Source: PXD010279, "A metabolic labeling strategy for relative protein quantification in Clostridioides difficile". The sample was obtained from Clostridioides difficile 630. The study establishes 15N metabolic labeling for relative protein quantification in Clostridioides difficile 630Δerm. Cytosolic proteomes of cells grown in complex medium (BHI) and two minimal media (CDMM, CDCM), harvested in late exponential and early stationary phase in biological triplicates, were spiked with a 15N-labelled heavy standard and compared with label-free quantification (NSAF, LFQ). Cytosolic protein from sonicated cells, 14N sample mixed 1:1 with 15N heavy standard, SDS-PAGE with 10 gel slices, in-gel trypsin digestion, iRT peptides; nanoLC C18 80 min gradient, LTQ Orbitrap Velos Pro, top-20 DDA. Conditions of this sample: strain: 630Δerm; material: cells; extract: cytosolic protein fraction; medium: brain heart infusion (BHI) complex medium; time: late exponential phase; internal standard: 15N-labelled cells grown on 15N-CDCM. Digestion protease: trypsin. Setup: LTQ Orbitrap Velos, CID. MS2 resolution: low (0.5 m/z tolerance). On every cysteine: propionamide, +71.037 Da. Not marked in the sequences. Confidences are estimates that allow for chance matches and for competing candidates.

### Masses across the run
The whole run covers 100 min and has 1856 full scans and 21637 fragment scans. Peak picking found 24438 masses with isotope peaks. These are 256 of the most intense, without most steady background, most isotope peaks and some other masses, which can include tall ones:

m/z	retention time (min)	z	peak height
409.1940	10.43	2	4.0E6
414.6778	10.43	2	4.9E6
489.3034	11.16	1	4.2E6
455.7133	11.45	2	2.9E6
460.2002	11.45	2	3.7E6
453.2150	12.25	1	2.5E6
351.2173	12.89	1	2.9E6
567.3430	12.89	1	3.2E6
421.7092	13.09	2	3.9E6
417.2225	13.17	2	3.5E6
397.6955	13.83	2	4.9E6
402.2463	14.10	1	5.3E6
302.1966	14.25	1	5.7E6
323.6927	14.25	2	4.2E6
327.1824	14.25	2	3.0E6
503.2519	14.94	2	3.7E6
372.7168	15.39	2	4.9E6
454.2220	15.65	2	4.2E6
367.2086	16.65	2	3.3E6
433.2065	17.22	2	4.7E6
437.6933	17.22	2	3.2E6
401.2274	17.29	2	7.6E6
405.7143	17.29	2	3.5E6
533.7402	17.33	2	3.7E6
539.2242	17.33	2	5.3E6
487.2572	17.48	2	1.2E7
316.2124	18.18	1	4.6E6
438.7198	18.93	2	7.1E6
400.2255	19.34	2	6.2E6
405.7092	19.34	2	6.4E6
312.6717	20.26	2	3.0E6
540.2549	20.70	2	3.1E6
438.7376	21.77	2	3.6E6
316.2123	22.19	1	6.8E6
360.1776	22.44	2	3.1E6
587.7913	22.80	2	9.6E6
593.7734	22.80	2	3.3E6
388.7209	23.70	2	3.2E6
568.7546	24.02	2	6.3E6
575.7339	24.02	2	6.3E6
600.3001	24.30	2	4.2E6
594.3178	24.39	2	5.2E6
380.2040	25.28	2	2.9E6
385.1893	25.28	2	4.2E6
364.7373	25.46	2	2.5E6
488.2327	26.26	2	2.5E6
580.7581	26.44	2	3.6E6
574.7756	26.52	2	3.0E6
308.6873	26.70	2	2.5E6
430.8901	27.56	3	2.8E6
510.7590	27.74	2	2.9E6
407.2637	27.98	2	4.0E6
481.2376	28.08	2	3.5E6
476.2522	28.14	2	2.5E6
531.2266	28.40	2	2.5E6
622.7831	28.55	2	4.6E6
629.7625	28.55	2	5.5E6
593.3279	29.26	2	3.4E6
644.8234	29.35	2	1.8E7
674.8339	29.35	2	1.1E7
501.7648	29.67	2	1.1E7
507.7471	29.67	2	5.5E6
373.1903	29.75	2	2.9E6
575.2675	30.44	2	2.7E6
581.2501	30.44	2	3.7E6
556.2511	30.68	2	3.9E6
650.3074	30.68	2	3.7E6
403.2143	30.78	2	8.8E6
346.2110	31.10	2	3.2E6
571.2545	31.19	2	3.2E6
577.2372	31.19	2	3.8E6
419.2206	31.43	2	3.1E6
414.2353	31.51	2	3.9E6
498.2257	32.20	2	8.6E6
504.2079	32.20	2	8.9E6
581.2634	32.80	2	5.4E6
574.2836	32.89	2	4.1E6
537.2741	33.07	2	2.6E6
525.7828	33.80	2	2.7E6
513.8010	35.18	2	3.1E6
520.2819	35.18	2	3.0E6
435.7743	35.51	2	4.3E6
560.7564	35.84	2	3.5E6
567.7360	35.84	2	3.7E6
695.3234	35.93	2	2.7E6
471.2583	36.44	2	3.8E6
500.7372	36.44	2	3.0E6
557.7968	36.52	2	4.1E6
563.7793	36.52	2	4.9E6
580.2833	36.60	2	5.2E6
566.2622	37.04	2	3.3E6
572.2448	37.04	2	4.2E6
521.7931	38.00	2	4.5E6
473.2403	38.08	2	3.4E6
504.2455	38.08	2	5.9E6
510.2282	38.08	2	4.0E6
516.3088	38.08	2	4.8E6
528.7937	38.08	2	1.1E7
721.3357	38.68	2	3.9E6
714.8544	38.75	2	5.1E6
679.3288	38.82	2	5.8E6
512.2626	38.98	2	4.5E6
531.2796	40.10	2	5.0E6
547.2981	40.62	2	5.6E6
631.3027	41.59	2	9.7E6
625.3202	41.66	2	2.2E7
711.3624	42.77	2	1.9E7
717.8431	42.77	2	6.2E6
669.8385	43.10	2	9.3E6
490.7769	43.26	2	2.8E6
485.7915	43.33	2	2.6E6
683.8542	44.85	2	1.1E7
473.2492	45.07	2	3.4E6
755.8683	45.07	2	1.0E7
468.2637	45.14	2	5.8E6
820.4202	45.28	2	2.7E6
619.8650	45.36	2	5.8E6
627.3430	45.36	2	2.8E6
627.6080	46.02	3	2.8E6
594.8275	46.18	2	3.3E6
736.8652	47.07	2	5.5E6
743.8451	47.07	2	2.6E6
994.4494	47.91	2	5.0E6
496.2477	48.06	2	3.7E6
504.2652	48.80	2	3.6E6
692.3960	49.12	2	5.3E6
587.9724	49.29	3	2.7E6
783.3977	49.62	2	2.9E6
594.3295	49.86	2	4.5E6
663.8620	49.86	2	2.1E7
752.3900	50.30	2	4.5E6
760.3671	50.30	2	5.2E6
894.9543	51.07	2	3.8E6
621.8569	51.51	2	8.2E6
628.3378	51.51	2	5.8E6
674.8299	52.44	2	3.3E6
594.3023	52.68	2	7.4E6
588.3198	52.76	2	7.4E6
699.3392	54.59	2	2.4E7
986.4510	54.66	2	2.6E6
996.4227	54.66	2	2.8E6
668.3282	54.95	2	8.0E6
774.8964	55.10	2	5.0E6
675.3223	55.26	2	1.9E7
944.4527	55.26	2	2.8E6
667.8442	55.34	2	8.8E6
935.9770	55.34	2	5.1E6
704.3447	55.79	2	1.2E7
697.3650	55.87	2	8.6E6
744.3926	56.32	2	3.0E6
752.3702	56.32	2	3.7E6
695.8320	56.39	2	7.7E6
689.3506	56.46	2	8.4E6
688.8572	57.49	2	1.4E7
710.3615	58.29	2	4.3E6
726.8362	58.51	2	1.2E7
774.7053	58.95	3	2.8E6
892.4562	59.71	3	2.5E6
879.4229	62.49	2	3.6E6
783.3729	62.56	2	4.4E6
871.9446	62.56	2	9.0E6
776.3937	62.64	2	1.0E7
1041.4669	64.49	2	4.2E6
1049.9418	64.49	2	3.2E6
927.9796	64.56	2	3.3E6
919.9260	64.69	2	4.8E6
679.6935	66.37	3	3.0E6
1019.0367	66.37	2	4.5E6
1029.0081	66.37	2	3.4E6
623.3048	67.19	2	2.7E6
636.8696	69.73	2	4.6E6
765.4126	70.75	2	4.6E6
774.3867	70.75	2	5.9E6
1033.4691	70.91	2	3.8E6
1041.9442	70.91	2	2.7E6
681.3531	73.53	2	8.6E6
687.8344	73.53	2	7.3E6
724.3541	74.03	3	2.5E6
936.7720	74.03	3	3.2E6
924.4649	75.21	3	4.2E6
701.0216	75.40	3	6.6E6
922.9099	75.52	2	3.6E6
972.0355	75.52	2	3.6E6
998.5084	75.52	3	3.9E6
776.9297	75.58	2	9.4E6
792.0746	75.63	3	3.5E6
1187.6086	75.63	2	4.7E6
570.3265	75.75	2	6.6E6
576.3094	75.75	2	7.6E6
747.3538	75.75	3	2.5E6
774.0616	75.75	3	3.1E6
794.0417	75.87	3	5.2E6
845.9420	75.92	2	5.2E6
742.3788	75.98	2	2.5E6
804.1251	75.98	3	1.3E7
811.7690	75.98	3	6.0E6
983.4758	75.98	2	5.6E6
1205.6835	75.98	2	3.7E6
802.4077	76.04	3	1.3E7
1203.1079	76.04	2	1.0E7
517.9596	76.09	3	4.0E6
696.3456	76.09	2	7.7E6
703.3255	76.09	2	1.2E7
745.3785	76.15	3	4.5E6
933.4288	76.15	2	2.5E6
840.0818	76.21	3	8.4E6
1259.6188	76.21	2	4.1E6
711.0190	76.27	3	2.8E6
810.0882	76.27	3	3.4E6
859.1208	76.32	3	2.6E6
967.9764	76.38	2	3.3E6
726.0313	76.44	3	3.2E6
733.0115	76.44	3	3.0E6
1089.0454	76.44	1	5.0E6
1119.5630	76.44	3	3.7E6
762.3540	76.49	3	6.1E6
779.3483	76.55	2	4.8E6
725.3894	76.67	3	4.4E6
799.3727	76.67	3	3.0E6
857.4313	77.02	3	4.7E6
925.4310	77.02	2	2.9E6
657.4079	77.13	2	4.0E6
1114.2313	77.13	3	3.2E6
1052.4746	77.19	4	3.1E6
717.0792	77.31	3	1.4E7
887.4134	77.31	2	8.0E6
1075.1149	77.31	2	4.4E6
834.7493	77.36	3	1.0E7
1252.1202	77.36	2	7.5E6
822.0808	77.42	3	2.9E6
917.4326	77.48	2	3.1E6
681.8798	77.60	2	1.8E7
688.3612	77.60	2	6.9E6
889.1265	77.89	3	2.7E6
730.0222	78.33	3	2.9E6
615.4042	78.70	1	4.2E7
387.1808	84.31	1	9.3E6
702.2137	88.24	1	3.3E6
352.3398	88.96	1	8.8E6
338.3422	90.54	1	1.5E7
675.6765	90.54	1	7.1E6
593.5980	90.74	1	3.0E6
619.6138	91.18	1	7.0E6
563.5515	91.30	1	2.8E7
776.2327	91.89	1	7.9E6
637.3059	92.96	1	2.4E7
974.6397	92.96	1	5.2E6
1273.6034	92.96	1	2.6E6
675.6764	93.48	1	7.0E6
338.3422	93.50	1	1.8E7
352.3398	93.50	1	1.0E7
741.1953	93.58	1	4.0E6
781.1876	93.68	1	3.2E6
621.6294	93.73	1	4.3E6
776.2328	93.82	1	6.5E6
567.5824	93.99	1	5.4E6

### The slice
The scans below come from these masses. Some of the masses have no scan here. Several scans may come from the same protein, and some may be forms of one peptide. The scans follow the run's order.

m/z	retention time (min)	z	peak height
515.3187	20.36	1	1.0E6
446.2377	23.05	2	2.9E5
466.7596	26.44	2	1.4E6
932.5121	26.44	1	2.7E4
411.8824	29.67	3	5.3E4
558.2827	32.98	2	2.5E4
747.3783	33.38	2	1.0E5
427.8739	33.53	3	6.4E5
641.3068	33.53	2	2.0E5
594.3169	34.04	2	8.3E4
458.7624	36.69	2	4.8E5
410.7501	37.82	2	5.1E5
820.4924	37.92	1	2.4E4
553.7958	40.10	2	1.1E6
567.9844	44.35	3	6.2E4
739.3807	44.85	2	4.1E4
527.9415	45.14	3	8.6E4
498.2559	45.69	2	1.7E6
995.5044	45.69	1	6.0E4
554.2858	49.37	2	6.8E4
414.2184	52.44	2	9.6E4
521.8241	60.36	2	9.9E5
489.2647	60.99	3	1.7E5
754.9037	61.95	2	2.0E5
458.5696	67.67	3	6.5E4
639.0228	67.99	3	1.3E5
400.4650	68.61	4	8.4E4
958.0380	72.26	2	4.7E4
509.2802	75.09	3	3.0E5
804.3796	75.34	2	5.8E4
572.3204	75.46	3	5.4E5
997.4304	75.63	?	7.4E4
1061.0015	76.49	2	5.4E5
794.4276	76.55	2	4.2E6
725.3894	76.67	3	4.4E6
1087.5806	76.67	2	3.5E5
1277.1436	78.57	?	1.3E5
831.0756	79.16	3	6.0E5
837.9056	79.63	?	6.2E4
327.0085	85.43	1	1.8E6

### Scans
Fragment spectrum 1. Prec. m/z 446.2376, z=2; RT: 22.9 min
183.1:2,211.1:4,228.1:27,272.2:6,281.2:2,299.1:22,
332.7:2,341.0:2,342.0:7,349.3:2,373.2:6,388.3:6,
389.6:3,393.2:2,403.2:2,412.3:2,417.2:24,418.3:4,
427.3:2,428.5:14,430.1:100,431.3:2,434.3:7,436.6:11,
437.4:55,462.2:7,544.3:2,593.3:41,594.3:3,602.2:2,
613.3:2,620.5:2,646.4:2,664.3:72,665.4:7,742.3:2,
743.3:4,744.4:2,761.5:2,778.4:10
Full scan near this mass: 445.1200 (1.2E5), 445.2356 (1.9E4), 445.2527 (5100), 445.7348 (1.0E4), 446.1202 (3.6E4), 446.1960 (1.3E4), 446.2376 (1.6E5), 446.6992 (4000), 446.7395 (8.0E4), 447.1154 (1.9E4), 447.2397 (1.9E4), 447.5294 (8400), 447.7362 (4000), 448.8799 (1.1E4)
Top candidate: INAYGTPR
Conf.: near certain
Identified fragments:
430.1: y(4)
664.3: y(6)
437.4: parent-H2O^2
593.3: y(5)
228.1: b(2)
299.1: b(3)
778.4: y(7)
462.2: b(4)
665.4: y(6)+i
434.3: a(4)
373.2: y(3)
272.2: y(2)
211.1: b(2)-NH3
594.3: y(5)+i
412.3: y(4)-H2O
431.3: y(4)+i
761.5: y(7)-NH3
646.4: y(6)-H2O
602.2: b(6)-H2O
281.2: b(3)-H2O

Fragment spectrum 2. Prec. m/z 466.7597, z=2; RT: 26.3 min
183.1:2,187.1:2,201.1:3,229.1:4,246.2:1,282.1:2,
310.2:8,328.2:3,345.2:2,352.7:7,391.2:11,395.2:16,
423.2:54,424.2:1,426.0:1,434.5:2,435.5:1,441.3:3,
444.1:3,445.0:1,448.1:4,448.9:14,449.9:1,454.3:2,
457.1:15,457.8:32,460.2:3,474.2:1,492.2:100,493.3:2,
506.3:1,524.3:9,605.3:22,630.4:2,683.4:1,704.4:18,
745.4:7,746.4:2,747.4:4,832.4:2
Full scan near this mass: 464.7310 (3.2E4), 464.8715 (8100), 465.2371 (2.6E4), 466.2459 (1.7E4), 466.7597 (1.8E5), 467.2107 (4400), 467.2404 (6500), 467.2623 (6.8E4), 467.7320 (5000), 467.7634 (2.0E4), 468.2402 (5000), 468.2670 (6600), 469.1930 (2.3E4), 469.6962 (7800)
Top candidate: EVVITPM[Oxidation]K
Conf.: near certain
Identified fragments:
492.2: y(4)
423.2: b(4)-H2O
457.8: parent-H2O^2
605.3: y(5)
704.4: y(6)
391.2: y(3)
524.3: b(5)-H2O
310.2: b(3)-H2O
352.7: y(6)^2
229.1: b(2)
328.2: b(3)
441.3: b(4)
201.1: a(2)
493.3: y(4)+i
424.2: b(4)-H2O+i

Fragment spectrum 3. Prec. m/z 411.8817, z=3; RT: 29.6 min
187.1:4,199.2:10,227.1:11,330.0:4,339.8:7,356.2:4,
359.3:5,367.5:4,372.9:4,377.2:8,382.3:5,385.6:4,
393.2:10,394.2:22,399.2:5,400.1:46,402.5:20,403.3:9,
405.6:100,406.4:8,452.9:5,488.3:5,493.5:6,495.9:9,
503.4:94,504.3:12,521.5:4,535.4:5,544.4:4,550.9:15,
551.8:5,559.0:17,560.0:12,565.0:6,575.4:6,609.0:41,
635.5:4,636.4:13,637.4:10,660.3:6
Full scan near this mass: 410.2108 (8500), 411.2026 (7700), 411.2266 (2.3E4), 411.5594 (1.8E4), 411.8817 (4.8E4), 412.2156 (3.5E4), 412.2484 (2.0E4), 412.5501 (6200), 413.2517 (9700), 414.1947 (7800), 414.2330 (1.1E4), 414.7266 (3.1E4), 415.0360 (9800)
Top candidate: QDGKETSEVLK
Conf.: near certain
Identified fragments:
394.2: y(7)-H2O^2
227.1: b(2)-NH3
495.9: y(9)^2
575.4: y(5)
488.3: y(4)
359.3: y(3)

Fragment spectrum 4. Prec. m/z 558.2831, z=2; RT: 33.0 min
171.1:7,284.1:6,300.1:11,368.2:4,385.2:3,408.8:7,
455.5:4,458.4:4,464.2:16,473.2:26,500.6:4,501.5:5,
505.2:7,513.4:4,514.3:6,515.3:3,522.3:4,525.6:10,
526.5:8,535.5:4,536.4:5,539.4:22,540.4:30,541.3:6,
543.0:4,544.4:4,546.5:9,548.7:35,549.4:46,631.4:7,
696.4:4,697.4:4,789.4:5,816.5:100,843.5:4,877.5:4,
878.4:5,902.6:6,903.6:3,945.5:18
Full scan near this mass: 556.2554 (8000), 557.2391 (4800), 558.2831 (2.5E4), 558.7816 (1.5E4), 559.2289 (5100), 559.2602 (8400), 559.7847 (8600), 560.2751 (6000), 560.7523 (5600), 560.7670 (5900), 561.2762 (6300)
Top candidate: GIEPTLNEDK
Conf.: very likely
Identified fragments:
816.5: y(7)
549.4: parent-H2O^2
473.2: y(8)^2
945.5: y(8)
464.2: y(8)-H2O^2
300.1: b(3)
505.2: y(4)
408.8: y(7)^2
171.1: b(2)
697.4: a(7)

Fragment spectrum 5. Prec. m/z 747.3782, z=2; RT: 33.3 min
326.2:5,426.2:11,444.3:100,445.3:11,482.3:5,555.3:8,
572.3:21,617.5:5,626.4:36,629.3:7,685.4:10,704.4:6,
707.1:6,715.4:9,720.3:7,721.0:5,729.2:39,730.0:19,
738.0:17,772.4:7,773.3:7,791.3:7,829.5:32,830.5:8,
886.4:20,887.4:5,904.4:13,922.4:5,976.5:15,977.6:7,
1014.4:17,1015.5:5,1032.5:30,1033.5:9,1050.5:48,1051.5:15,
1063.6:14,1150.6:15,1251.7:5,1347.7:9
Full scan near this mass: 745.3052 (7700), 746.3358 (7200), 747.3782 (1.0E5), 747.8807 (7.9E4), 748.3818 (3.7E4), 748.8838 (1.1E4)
Top candidate: ELTSSM[Oxidation]GSLQPTVK
Conf.: near certain
Identified fragments:
444.3: y(4)
1050.5: b(10)
626.4: y(12)^2
829.5: y(8)
1032.5: b(10)-H2O
572.3: y(5)
1051.5: b(10)+i
976.5: y(9)
1150.6: y(11)
1063.6: y(10)
904.4: b(9)-H2O
445.3: y(4)+i
426.2: y(4)-H2O
685.4: y(6)
1033.5: b(10)-H2O+i
1347.7: b(13)
555.3: y(5)-NH3
830.5: y(8)+i
772.4: y(7)
977.6: y(9)+i
791.3: b(8)-H2O
704.4: b(7)-H2O
326.2: b(3)-H2O
1251.7: y(12)
922.4: b(9)
617.5: y(12)-H2O^2

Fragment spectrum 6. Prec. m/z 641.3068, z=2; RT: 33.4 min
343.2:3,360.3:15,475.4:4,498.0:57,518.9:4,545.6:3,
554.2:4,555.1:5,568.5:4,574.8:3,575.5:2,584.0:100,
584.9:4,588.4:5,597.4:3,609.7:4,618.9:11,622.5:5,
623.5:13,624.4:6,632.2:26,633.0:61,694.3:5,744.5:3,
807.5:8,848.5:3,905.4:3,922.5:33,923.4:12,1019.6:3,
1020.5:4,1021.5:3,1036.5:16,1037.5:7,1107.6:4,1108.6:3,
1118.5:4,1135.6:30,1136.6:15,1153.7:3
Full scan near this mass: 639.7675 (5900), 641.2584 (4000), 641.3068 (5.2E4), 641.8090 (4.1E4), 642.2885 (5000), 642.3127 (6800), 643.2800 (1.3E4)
Top candidate: N[Deamidated]GDSYRIDNVK
Conf.: near certain
Identified fragments:
584.0: y(10)^2
498.0: y(8)^2
922.5: b(8)
1135.6: b(10)
632.2: parent-H2O^2
1036.5: b(9)
1136.6: b(10)+i
360.3: y(3)
923.4: b(8)+i
807.5: b(7)
1037.5: b(9)+i
694.3: b(6)
588.4: y(5)
475.4: y(4)
1118.5: b(10)-NH3
1107.6: a(10)
905.4: b(8)-NH3
343.2: y(3)-NH3
744.5: y(6)
1019.6: b(9)-NH3

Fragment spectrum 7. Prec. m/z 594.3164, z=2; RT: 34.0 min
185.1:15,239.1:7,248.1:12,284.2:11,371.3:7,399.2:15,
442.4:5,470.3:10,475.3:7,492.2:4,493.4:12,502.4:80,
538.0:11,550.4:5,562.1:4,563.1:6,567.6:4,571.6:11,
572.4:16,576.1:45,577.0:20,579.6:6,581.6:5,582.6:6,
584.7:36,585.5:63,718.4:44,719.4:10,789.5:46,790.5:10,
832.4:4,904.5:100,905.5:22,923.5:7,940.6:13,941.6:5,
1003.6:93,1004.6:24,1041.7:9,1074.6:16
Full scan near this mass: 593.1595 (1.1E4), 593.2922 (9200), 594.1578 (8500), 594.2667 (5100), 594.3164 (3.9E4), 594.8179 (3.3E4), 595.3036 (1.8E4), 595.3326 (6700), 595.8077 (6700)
Top candidate: IAVDAENNLTK
Conf.: near certain
Identified fragments:
904.5: y(8)
1003.6: y(9)
502.4: y(9)^2
585.5: parent-H2O^2
789.5: y(7)
718.4: y(6)
1004.6: y(9)+i
905.5: y(8)+i
572.4: y(5)-NH3
1074.6: y(10)
185.1: b(2)
399.2: b(4)
940.6: b(9)
248.1: y(2)
493.4: y(9)-H2O^2
284.2: b(3)
538.0: y(10)^2
470.3: b(5)
790.5: y(7)+i
719.4: y(6)+i
1041.7: b(10)
475.3: y(4)
371.3: a(4)
923.5: b(9)-NH3
941.6: b(9)+i
442.4: a(5)

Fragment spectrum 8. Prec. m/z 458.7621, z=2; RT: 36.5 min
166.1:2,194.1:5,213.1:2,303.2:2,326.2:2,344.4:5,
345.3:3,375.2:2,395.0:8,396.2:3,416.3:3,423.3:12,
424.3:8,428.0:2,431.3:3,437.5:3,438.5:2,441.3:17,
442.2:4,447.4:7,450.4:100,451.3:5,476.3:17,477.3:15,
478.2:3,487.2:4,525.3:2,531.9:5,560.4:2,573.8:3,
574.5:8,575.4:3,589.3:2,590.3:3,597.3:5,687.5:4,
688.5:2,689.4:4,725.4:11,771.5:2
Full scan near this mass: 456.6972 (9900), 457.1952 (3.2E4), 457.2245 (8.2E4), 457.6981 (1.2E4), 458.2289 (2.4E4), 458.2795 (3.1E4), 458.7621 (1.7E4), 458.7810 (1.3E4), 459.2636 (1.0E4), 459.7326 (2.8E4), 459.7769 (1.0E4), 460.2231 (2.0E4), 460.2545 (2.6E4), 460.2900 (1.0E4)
Compared with scan 2, this peptide measures about 16.00 Da lighter. The peaks in common include scan 2's b(4). Moved by the same mass: scan 2's y(3) to 375.2, y(4) to 476.3, y(5) to 589.3.
Top candidate: EVVITPMK
Conf.: very likely
Identified fragments:
476.3: y(4)
441.3: b(4)
423.3: b(4)-H2O
442.2: b(4)+i
589.3: y(5)
375.2: y(3)

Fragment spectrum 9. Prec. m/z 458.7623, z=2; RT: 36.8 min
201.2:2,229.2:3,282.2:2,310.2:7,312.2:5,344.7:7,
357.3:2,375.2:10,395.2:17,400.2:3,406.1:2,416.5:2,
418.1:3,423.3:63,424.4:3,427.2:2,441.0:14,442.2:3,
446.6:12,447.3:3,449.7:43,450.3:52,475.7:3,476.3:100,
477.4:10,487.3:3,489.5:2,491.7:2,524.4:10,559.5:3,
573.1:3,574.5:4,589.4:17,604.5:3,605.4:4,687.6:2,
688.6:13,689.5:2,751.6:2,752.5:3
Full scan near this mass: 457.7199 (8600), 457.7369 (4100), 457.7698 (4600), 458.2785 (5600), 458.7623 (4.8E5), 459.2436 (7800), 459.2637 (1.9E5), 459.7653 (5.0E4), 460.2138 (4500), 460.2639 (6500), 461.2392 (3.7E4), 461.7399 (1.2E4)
Same precursor as scan 8 and at about the same time. Shared peaks include scan 8's y(3), y(4) and y(5).
Top candidate: EVVITPMK
Conf.: near certain
Identified fragments:
476.3: y(4)
423.3: b(4)-H2O
449.7: parent-H2O^2
589.4: y(5)
688.6: y(6)
524.4: b(5)-H2O
375.2: y(3)
477.4: y(4)+i
310.2: b(3)-H2O
752.5: b(7)-H2O
229.2: b(2)
424.4: b(4)-H2O+i
201.2: a(2)
357.3: y(3)-H2O
689.5: y(6)+i

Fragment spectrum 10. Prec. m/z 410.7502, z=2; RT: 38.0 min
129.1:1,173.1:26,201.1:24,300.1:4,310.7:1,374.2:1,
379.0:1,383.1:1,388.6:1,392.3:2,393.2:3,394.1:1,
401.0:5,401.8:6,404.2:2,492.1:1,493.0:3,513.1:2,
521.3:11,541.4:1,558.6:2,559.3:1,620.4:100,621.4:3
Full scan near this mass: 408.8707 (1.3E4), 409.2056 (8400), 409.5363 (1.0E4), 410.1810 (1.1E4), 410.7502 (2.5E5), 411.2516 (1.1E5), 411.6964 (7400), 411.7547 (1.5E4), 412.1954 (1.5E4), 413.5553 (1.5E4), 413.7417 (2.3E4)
Top candidate: TVVFQVK
Conf.: very likely
Identified fragments:
620.4: y(5)
173.1: a(2)
201.1: b(2)
521.3: y(4)
401.8: parent-H2O^2
300.1: b(3)
621.4: y(5)+i
374.2: y(3)

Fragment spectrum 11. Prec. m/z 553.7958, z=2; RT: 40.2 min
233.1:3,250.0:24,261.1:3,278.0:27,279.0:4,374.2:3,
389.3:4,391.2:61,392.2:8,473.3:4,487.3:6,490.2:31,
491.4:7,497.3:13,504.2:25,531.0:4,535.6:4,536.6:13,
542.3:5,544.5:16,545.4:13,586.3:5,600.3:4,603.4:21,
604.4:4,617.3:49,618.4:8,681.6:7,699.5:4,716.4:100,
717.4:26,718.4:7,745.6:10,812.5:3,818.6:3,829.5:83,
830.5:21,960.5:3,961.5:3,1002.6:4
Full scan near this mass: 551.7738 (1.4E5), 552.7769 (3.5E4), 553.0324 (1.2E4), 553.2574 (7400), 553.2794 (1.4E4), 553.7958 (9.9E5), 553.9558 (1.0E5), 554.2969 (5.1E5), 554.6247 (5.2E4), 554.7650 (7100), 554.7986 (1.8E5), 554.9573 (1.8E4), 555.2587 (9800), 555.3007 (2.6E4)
Top candidate: NYIVLDQNK
Conf.: near certain
Identified fragments:
716.4: y(6)
829.5: y(7)
391.2: b(3)
617.3: y(5)
490.2: b(4)
278.0: b(2)
717.4: y(6)+i
504.2: y(4)
250.0: a(2)
830.5: y(7)+i
603.4: b(5)
544.5: parent-H2O^2
497.3: y(8)^2
618.4: y(5)+i
392.2: b(3)+i
487.3: y(4)-NH3
586.3: b(5)-NH3
600.3: y(5)-NH3
389.3: y(3)
473.3: b(4)-NH3
604.4: b(5)+i
960.5: b(8)
374.2: b(3)-NH3
812.5: y(7)-NH3

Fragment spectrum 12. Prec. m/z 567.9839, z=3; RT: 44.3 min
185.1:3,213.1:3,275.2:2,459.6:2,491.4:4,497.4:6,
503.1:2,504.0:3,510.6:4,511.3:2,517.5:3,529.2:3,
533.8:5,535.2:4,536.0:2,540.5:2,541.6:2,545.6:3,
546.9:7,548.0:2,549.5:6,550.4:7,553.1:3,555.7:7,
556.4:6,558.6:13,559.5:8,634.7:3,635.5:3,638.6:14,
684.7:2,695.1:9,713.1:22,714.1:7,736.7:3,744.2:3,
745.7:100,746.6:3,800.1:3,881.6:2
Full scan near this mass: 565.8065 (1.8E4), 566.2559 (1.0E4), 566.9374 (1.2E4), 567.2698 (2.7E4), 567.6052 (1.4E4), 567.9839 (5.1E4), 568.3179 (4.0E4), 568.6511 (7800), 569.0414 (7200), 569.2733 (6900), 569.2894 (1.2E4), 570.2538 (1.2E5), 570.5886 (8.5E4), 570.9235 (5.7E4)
Top candidate: VITLNQN[Deamidated]GSVVSVDKK
Conf.: likely
Identified fragments:
745.7: y(14)^2
638.6: y(12)^2
695.1: y(13)^2
213.1: b(2)
517.5: y(10)^2
185.1: a(2)
275.2: y(2)

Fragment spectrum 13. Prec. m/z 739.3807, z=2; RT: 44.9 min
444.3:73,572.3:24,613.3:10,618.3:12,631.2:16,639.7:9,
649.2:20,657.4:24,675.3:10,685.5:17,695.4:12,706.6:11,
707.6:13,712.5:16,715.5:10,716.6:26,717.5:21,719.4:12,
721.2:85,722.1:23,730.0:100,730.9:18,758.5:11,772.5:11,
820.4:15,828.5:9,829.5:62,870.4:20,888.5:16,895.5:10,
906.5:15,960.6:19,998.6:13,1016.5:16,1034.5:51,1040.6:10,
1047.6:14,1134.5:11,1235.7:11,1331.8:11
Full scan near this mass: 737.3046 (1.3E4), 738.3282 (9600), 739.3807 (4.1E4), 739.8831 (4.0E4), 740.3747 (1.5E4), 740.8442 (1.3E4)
Compared with scan 5, the neutral mass is about 15.99 Da lighter. The peaks in common include scan 5's y(4), y(5), y(6), y(7) and y(8). Moved by the same mass: scan 5's b(9) to 906.5, b(10) to 1034.5, y(9) to 960.6, y(10) to 1047.6, y(11) to 1134.5.
Top candidate: ELTSSMGSLQPTVK
Conf.: near certain
Identified fragments:
730.0: parent-H2O^2
444.3: y(4)
829.5: y(8)
1034.5: b(10)
572.3: y(5)
649.2: b(6)
960.6: y(9)
685.5: y(6)
888.5: b(9)-H2O
1016.5: b(10)-H2O
906.5: b(9)
1047.6: y(10)
618.3: y(12)^2
772.5: y(7)
1134.5: y(11)
1235.7: y(12)
1331.8: b(13) or y(13)-NH3

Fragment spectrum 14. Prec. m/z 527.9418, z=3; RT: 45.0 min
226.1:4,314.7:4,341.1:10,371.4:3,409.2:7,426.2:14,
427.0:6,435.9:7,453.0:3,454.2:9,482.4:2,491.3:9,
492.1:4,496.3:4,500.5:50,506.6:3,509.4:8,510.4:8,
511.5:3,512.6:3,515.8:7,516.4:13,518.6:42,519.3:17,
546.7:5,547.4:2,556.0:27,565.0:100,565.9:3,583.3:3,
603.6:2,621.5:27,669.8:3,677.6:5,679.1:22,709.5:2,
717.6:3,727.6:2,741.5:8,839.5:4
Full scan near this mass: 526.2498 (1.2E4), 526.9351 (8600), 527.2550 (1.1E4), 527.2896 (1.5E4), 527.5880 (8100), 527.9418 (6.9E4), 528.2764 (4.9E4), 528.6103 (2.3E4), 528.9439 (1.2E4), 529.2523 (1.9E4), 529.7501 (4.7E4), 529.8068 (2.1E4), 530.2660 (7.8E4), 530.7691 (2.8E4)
Top candidate: [Gln->pyro-Glu]-QNDLEEEIKGPAKK
Conf.: near certain
Identified fragments:
565.0: y(10)^2
500.5: y(9)^2 or y(5)
556.0: y(10)-H2O^2
621.5: y(11)^2
679.1: y(12)^2
426.2: a(4) or y(4)-NH3
341.1: b(3)
454.2: b(4)
491.3: y(13)^3 or y(9)-H2O^2
741.5: y(7)
435.9: y(8)^2
226.1: b(2)
314.7: y(6)^2
371.4: y(7)^2
583.3: b(5)
482.4: y(5)-H2O

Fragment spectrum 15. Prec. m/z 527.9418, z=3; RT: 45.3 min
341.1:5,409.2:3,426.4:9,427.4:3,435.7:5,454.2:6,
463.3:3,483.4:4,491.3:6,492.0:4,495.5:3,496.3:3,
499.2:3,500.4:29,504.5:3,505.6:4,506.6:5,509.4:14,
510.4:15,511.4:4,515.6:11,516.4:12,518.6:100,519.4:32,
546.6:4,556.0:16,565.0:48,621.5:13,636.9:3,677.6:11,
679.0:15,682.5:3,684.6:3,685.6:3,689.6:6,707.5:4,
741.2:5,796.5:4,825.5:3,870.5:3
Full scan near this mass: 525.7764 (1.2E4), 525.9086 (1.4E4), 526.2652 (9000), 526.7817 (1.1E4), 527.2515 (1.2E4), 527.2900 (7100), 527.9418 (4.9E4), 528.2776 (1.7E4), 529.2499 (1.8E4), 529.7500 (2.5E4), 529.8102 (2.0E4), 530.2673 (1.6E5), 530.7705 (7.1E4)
The same precursor as scan 14 and at about the same time. Shared peaks include scan 14's b(3), b(4), y(10)^2, y(11)^2 and y(12)^2.
Top candidate: [Gln->pyro-Glu]-QNDLEEEIKGPAKK
Conf.: very likely
Identified fragments:
565.0: y(10)^2
500.4: y(5) or y(9)^2
556.0: y(10)-H2O^2
679.0: y(12)^2
621.5: y(11)^2
426.4: y(4)-NH3 or a(4)
454.2: b(4)
341.1: b(3)
870.5: y(8)

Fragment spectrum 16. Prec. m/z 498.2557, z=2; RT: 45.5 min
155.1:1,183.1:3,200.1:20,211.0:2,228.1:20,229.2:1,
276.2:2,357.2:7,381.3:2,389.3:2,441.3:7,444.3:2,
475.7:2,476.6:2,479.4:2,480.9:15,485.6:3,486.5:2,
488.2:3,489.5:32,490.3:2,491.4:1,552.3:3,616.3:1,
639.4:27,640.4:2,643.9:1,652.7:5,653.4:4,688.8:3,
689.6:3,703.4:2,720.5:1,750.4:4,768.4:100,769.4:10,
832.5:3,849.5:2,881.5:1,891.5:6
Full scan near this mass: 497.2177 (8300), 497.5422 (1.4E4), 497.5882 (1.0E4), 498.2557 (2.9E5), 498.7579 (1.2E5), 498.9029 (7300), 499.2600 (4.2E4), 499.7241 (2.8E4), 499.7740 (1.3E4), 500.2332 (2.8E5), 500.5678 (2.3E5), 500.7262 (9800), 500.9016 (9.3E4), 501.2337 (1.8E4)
Top candidate: NLESYIEK
Conf.: near certain
Identified fragments:
768.4: y(6)
489.5: parent-H2O^2
639.4: y(5)
228.1: b(2)
200.1: a(2)
769.4: y(6)+i
357.2: b(3)
441.3: y(7)^2
750.4: y(6)-H2O
552.3: y(4)
832.5: b(7)-NH3
640.4: y(5)+i
276.2: y(2)
211.0: b(2)-NH3
389.3: y(3)
444.3: b(4)

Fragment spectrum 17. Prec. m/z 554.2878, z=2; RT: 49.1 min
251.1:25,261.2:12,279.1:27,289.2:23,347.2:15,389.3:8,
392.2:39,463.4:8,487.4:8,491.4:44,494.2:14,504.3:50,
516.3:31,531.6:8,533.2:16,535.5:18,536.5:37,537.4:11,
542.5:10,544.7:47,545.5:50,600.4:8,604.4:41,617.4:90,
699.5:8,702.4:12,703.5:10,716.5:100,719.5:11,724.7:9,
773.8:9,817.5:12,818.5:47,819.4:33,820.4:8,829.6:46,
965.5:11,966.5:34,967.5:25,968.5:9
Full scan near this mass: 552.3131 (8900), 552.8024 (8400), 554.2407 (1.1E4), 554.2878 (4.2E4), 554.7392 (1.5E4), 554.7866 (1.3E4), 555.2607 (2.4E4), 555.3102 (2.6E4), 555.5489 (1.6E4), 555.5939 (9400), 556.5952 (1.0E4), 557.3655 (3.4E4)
Relative to scan 11, the neutral mass is about 0.98 Da heavier. Shared peaks include that scan's y(3), y(4), y(5), y(6) and y(7).
Top candidate: N[Deamidated]YIVLDQNK
Conf.: very likely
Identified fragments:
716.5: y(6)
617.4: y(5)
504.3: y(4)
545.5: parent-H2O^2
829.6: y(7)
491.4: b(4)
604.4: b(5)
392.2: b(3)
279.1: b(2)
251.1: a(2)
261.2: b(2)-H2O or y(2)
702.4: b(6)-NH3
719.5: b(6)
463.4: a(4)
699.5: y(6)-NH3
600.4: y(5)-NH3
389.3: y(3)

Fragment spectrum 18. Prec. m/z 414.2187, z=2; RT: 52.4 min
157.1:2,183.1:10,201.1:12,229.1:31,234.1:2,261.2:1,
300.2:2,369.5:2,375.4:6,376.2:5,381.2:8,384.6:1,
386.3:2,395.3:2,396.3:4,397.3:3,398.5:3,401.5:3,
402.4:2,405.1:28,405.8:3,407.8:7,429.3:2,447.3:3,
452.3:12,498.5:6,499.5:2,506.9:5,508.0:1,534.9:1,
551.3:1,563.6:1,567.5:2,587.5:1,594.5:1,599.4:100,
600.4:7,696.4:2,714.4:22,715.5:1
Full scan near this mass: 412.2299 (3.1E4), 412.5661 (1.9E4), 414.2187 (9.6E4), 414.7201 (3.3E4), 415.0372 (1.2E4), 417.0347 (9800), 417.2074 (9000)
Top candidate: LDFAFSK
Conf.: near certain
Identified fragments:
599.4: y(5)
229.1: b(2)
405.1: parent-H2O^2
714.4: y(6)
201.1: a(2)
452.3: y(4)
381.2: y(3)
600.4: y(5)+i
376.2: b(3)
447.3: b(4)
300.2: y(5)^2
234.1: y(2)
715.5: y(6)+i

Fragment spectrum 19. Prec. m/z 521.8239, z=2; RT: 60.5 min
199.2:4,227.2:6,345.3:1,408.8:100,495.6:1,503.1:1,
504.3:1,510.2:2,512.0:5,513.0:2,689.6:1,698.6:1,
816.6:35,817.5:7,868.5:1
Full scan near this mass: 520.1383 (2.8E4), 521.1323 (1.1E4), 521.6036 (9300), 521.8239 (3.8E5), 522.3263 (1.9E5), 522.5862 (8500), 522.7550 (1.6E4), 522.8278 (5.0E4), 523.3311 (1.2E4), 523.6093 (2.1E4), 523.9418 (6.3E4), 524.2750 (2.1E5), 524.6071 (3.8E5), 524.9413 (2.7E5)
Top candidate: LLPNFIAVR
Conf.: very likely
Identified fragments:
408.8: y(7)^2
816.6: y(7)
817.5: y(7)+i
227.2: b(2)
199.2: a(2)
345.3: y(3)
868.5: b(8)

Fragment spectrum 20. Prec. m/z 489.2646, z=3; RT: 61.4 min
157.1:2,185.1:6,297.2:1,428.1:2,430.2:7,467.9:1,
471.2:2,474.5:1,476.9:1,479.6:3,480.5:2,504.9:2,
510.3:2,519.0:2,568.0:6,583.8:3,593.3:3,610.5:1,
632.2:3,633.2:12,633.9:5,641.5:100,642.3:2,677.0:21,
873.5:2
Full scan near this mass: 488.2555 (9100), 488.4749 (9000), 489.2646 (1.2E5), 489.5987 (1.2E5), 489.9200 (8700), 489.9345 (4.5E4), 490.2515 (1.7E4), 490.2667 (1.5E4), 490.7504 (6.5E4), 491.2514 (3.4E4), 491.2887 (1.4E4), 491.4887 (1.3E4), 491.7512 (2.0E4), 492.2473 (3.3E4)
Compared with scan 1, this peptide measures about 574.31 Da heavier. Recurring here: scan 1's y(4) and y(5). Moved by the same mass: that scan's b(3) to 873.5 (b(8) here).
Top candidate: IAFDKINAYGTPR
Conf.: near certain
Identified fragments:
641.5: y(11)^2
677.0: y(12)^2
633.2: y(11)-NH3^2
430.2: y(4)
568.0: y(10)^2
185.1: b(2)
593.3: y(5)
873.5: b(8)

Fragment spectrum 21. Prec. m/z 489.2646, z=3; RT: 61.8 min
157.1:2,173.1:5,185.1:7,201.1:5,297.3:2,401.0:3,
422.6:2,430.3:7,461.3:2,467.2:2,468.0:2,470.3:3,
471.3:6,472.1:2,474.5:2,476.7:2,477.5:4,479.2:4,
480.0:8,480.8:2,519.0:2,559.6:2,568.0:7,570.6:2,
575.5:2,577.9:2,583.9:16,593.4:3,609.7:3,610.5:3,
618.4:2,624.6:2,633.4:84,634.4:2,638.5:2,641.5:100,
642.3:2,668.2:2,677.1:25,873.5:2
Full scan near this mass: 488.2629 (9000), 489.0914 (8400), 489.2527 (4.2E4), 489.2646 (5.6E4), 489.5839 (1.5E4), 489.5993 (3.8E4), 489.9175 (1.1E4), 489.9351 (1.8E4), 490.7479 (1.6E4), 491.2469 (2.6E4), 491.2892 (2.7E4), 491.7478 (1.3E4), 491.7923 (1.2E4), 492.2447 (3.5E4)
Same precursor as scan 20 and at about the same time. Recurring here: that scan's b(2), b(8), y(4), y(5), y(10)^2, y(11)^2 and y(12)^2.
Top candidate: IAFDKINAYGTPR
Conf.: near certain
Identified fragments:
641.5: y(11)^2
677.1: y(12)^2
568.0: y(10)^2
430.3: y(4)
185.1: b(2)
593.4: y(5)
519.0: b(9)^2
873.5: b(8)

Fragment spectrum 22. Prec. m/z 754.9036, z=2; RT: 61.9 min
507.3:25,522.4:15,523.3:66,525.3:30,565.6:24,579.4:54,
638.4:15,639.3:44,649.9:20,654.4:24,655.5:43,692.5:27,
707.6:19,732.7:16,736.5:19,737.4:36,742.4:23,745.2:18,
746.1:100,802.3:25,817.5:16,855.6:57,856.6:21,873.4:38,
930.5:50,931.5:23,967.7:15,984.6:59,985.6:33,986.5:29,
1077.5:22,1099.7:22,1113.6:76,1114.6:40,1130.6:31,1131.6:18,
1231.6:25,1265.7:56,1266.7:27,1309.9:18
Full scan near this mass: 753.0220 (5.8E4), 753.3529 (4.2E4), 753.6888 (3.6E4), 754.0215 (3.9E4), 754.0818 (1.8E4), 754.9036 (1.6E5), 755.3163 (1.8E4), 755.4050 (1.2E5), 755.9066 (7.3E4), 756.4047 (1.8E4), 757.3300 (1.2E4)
Top candidate: [Gln->pyro-Glu]-QVGKEEYIFATIK
Conf.: near certain
Identified fragments:
746.1: parent-H2O^2
1113.6: y(9)
984.6: y(8)
855.6: y(7)
579.4: y(5)
930.5: b(8)
1114.6: y(9)+i
985.6: y(8)+i
1130.6: b(10)-H2O
525.3: b(5)
692.5: y(6)
507.3: b(5)-H2O
1231.6: b(11)-H2O
654.4: b(6)
931.5: b(8)+i
1077.5: b(9)
856.6: y(7)+i
649.9: y(11)^2
817.5: b(7)

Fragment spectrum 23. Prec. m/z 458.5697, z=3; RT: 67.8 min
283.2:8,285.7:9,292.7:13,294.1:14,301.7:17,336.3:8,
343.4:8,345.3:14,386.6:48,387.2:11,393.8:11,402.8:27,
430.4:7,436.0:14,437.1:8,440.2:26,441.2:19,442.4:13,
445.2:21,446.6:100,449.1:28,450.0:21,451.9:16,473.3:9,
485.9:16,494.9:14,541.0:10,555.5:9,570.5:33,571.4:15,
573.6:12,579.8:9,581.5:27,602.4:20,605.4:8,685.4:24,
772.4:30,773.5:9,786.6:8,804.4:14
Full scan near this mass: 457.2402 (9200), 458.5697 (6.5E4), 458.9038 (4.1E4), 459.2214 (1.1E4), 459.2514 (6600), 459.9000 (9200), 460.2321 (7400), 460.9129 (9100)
Top candidate: SKGLSESDIYFK
Conf.: near certain
Identified fragments:
386.6: y(6)^2
570.5: y(4)
772.4: y(6)
402.8: b(8)^2
685.4: y(5)
602.4: b(6)
301.7: b(6)^2
571.4: y(4)+i
294.1: y(2)
345.3: b(7)^2
494.9: y(8)^2
804.4: b(8)
292.7: b(6)-H2O^2
393.8: b(8)-H2O^2
541.0: b(10)^2
579.8: y(10)^2
473.3: b(5)
773.5: y(6)+i
285.7: y(4)^2
343.4: y(5)^2
605.4: b(11)-H2O^2
336.3: b(7)-H2O^2

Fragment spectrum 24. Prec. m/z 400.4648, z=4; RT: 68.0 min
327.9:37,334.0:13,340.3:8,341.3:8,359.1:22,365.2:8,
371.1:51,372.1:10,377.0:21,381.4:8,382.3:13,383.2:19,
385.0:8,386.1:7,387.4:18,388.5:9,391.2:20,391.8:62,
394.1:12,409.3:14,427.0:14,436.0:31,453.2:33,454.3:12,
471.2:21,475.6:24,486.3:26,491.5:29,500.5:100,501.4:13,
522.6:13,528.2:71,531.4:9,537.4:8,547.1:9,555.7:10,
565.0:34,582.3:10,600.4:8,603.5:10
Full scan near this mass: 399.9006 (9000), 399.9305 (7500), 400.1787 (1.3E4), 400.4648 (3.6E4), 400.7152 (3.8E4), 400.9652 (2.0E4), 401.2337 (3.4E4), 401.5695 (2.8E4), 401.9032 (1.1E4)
Compared with scan 14, this peptide measures about 17.03 Da heavier. Recurring here: scan 14's y(7)^2, y(8)^2 and y(10)^2. Shifted by that mass: that scan's b(4) to 471.2, b(5) to 600.4.
Top candidate: QNDLEEEIKGPAKK
Conf.: very likely
Identified fragments:
500.5: y(9)^2 or y(5)
371.1: y(7)^2
565.0: y(10)^2
453.2: y(12)^3 or b(4)-H2O
436.0: y(8)^2
486.3: b(8)^2
471.2: b(4)
600.4: b(5)

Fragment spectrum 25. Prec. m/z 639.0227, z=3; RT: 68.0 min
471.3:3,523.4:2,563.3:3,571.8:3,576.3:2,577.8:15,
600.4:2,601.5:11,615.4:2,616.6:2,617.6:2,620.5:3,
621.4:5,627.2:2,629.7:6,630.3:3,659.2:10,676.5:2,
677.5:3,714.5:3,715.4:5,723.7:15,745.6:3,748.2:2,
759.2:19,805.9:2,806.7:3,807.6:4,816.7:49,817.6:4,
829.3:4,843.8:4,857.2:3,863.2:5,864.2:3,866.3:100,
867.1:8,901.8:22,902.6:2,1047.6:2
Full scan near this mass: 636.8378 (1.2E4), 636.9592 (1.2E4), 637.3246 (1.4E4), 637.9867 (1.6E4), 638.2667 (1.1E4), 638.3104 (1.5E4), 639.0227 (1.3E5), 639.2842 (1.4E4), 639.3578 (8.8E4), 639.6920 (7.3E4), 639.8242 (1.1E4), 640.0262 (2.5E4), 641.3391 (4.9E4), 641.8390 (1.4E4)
Top candidate: IAVDAEN[Deamidated]NLTKPALGFIK
Conf.: very likely
Competing matches: IAVDAENN[Deamidated]LTKPALGFIK (long shot)
The fragments leave the site open.
Identified fragments, taking the likeliest candidate:
866.3: y(16)^2
816.7: y(15)^2
901.8: y(17)^2
759.2: y(14)^2
723.7: y(13)^2
601.5: y(11)^2 or y(17)^3
659.2: y(12)^2
471.3: b(9)^2
745.6: y(7)

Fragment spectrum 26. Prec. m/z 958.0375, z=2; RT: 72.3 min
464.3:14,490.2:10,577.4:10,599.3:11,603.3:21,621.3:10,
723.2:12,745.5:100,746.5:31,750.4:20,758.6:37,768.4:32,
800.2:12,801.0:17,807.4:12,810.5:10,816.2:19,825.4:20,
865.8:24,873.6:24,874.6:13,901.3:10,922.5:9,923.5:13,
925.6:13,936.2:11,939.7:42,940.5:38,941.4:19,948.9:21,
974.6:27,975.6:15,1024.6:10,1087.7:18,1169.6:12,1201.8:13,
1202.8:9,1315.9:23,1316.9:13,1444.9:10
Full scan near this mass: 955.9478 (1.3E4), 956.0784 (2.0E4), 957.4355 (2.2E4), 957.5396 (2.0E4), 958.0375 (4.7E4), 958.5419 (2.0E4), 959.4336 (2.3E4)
Top candidate: IAVDAENNLTKPALGFIK as its M+1 isotope
Conf.: near certain
Identified fragments:
745.5: y(7)
758.6: y(14)^2
746.5: y(7)+i
974.6: y(9)
865.8: y(16)^2
873.6: y(8)
1315.9: y(12)
948.9: parent-H2O^2
816.2: y(15)^2
1087.7: y(10)
975.6: y(9)+i
464.3: y(4)
874.6: y(8)+i
923.5: b(9)-NH3
1316.9: y(12)+i
1201.8: y(11)
1169.6: b(11)
723.2: y(13)^2
599.3: b(6)
901.3: y(17)^2
810.5: b(8)-NH3
1024.6: b(10)-NH3
1444.9: y(13)
577.4: y(5)
922.5: b(9)-H2O
1202.8: y(11)+i

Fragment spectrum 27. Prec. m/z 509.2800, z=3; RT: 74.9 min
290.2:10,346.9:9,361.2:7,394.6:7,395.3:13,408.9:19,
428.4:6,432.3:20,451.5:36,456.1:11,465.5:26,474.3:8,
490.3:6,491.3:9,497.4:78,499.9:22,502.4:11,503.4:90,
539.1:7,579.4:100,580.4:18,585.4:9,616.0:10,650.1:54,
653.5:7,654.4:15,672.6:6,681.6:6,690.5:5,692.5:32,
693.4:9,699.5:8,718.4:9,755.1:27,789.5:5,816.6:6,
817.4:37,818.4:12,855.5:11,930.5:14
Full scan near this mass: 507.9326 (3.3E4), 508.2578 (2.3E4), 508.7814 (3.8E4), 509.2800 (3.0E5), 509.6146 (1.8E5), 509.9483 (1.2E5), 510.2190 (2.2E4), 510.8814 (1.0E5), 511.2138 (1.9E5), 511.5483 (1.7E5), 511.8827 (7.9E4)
Compared with scan 22, the neutral mass is about 17.03 Da heavier. Shared peaks include that scan's y(5), y(6), y(7) and y(11)^2.
Top candidate: QVGKEEYIFATIK
Conf.: near certain
Identified fragments:
579.4: y(5)
503.4: parent-H2O^3
650.1: y(11)^2
692.5: y(6)
465.5: b(8)-H2O^2
432.3: y(4)
580.4: y(5)+i
395.3: b(4)-H2O
855.5: y(7)
290.2: y(5)^2
346.9: y(6)^2
693.4: y(6)+i
474.3: b(8)^2
699.5: y(12)^2
361.2: y(3)
653.5: b(6)-H2O
816.6: b(7)-H2O
428.4: y(7)^2
681.6: b(12)-H2O^2

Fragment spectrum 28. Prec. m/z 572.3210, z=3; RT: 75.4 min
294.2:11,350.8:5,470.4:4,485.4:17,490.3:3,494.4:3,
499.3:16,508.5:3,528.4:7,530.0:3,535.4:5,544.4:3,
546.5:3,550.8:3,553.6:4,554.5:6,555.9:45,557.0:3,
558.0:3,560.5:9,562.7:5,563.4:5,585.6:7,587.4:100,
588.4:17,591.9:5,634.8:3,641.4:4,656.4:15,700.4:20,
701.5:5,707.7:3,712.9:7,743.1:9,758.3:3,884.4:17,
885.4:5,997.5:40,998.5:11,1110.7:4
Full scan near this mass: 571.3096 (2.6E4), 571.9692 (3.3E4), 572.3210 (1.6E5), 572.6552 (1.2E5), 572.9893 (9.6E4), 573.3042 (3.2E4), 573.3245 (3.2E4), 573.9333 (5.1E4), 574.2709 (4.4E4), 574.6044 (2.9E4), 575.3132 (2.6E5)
Top candidate: ETSEVLKDILPETIK
Conf.: near certain
Identified fragments:
587.4: y(5)
555.9: b(10)-H2O^2
997.5: b(9)-H2O
700.4: y(6)
884.4: b(8)-H2O
588.4: y(5)+i
499.3: b(9)-H2O^2
998.5: b(9)-H2O+i
294.2: y(5)^2
743.1: y(13)^2
585.6: y(10)^2
701.5: y(6)+i
350.8: y(6)^2
885.4: b(8)-H2O+i
1110.7: b(10)-H2O
641.4: b(6)-H2O
634.8: y(11)^2
490.3: y(4)
508.5: b(9)^2

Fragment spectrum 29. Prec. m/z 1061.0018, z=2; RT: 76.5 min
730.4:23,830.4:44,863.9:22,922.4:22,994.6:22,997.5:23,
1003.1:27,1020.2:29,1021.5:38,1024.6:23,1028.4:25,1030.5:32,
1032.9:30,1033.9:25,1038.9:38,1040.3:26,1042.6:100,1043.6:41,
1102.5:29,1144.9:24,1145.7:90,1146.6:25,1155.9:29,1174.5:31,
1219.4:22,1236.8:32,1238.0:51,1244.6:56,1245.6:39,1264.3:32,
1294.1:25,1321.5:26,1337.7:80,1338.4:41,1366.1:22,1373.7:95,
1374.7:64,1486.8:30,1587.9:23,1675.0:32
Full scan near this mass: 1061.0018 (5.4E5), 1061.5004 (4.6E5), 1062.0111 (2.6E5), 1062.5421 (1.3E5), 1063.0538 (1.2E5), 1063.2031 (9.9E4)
Top candidate: FLGESTIEVDSIEDYFEK
Conf.: very likely
Identified fragments:
1373.7: y(11)
1145.7: y(9)
1374.7: y(11)+i
1244.6: y(10)
830.4: y(6)
1245.6: y(10)+i
1030.5: y(8)
1675.0: y(14)
1486.8: y(12)
1146.6: y(9)+i
1587.9: y(13)
730.4: b(7)-H2O

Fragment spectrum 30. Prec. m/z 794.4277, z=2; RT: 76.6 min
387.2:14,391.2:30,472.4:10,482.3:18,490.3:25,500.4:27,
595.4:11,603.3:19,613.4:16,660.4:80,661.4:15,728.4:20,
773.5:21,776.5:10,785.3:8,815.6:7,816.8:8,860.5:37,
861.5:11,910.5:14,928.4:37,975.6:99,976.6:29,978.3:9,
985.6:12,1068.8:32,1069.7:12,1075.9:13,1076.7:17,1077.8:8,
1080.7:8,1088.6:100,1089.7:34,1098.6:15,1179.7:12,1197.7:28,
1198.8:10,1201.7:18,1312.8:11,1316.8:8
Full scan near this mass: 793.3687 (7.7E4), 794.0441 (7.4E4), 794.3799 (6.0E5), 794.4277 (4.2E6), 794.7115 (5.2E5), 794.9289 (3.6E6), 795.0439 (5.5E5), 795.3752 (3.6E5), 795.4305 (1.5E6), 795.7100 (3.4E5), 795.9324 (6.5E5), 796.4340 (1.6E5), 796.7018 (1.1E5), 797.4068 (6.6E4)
Top candidate: LSADILDSLGLVDEK
Conf.: near certain
Identified fragments:
1088.6: y(10)
975.6: y(9)
660.4: y(6)
928.4: b(9)
860.5: y(8)
1089.7: y(10)+i
391.2: y(3)
976.6: y(9)+i
1197.7: b(12)
500.4: b(5)
490.3: y(4)
773.5: y(7)
728.4: b(7)
603.3: y(5)
1201.7: y(11)
482.3: b(5)-H2O
613.4: b(6)
1098.6: b(11)
661.4: y(6)+i
387.2: b(4)
910.5: b(9)-H2O
1179.7: b(12)-H2O
985.6: b(10)
595.4: b(6)-H2O
1312.8: b(13)
861.5: y(8)+i
1198.8: b(12)+i
785.3: parent-H2O^2
1316.8: y(12)
815.6: b(8)

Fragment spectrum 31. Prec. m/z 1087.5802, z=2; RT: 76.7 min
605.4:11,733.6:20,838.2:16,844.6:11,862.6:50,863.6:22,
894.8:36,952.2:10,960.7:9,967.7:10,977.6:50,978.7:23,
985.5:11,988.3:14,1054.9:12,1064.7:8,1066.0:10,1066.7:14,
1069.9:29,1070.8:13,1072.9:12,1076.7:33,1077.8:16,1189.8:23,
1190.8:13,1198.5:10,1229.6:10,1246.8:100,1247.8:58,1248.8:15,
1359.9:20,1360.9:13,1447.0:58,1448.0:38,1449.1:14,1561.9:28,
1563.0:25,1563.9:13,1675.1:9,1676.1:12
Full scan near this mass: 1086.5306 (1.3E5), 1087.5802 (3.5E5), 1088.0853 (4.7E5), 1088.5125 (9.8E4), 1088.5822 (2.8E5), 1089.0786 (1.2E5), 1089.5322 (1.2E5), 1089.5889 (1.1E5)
Compared with scan 30, the neutral mass is about 586.31 Da heavier. Recurring here: scan 30's b(10). Shifted by that mass: scan 30's y(3) to 977.6 (y(8) here), y(4) to 1076.7 (y(9) here), y(5) to 1189.8 (y(10) here), y(6) to 1246.8 (y(11) here), y(7) to 1359.9 (y(12) here).
Top candidate: LSADILDSLGLVDEKTDTIR
Conf.: near certain
Identified fragments:
1246.8: y(11)
1447.0: y(13)
1247.8: y(11)+i
862.6: y(7)
977.6: y(8)
1448.0: y(13)+i
894.8: y(16)^2
1076.7: y(9)
1561.9: y(14)
1563.0: y(14)+i
1189.8: y(10)
978.7: y(8)+i
863.6: y(7)+i
1359.9: y(12)
733.6: y(6)
838.2: y(15)^2
1077.8: y(9)+i
1190.8: y(10)+i
1360.9: y(12)+i
605.4: y(5)
844.6: y(7)-H2O
985.5: b(10)
952.2: y(17)^2
967.7: b(10)-H2O
1675.1: y(15)

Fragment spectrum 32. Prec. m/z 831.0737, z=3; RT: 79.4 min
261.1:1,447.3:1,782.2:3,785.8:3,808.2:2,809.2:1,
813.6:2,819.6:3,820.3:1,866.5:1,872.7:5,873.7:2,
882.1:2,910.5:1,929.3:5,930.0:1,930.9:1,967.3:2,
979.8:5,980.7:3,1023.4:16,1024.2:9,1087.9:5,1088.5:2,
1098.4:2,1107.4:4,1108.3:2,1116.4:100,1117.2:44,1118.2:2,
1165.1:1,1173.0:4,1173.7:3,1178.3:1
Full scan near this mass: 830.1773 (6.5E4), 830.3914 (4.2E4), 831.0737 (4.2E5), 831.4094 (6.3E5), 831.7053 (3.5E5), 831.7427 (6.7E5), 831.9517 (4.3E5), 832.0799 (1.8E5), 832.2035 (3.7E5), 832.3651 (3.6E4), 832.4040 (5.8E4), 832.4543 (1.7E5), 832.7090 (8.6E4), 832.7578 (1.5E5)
Top candidate: FLGESTIEVDSIEDYFEKLEK
Conf.: near certain
Identified fragments:
1116.4: y(19)^2
1023.4: y(17)^2
979.8: y(16)^2
1087.9: y(18)^2
929.3: y(15)^2
872.7: y(14)^2
782.2: y(20)^3
808.2: y(13)^2

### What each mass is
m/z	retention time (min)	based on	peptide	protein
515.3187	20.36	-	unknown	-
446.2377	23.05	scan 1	INAYGTPR	glyS
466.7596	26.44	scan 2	EVVITPM[Oxidation]K	glyS
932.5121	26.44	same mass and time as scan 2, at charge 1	EVVITPM[Oxidation]K	glyS
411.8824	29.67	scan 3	QDGKETSEVLK	glyS
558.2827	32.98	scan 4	GIEPTLNEDK	mutS2
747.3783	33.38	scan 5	ELTSSM[Oxidation]GSLQPTVK	mutS2
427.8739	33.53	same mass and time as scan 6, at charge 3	N[Deamidated]GDSYRIDNVK	glyS
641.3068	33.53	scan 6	N[Deamidated]GDSYRIDNVK	glyS
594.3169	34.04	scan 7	IAVDAENNLTK	glyS
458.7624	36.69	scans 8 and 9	EVVITPMK	glyS
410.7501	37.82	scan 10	TVVFQVK	glyS
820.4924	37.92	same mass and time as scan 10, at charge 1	TVVFQVK	glyS
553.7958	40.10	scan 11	NYIVLDQNK	glyS
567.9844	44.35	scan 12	VITLNQN[Deamidated]GSVVSVDKK (uncertain)	mutS2, if the peptide is right
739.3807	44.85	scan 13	ELTSSMGSLQPTVK	mutS2
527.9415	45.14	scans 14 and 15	[Gln->pyro-Glu]-QNDLEEEIKGPAKK	glyS
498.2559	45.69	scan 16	NLESYIEK	glyS
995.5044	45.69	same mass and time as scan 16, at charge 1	NLESYIEK	glyS
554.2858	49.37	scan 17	N[Deamidated]YIVLDQNK	glyS
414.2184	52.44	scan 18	LDFAFSK	mutS2
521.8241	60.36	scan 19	LLPNFIAVR	glyS
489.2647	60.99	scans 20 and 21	IAFDKINAYGTPR	glyS
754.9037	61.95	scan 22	[Gln->pyro-Glu]-QVGKEEYIFATIK	glyS
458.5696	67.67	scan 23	SKGLSESDIYFK	glyS
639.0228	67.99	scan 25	IAVDAEN[Deamidated]NLTKPALGFIK (site uncertain)	glyS
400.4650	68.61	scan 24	QNDLEEEIKGPAKK	glyS
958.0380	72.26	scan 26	IAVDAENNLTKPALGFIK as its M+1 isotope	glyS
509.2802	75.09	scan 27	QVGKEEYIFATIK	glyS
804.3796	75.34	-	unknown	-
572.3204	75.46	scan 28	ETSEVLKDILPETIK	glyS
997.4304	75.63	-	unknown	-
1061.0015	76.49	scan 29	FLGESTIEVDSIEDYFEK	glyS
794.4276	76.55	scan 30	LSADILDSLGLVDEK	glyS
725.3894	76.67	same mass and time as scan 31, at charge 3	LSADILDSLGLVDEKTDTIR	glyS
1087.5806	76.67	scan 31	LSADILDSLGLVDEKTDTIR	glyS
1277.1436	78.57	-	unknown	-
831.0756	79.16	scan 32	FLGESTIEVDSIEDYFEKLEK	glyS
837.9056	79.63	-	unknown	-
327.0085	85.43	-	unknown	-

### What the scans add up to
- Scans 1, 2, 3, 6, 7, 8, 9, 10, 11, 14, 15, 16, 17, 19, 20, 21, 22, 23, 24, 25, 26, 27, 28, 29, 30, 31 and 32: 19 peptides of Glycine--tRNA ligase beta subunit (glyS, Q182B8). These scans cover residues 39-51, 64-139, 190-219, 273-280, 294-313, 338-345, 348-354 and 368-387 of its 688 residues.
- Scans 4, 5, 13 and 18: 3 peptides of Endonuclease MutS2 (mutS2, Q189Q3). These scans cover residues 276-282, 291-300 and 616-629 of its 792 residues. Scan 12 may belong here too.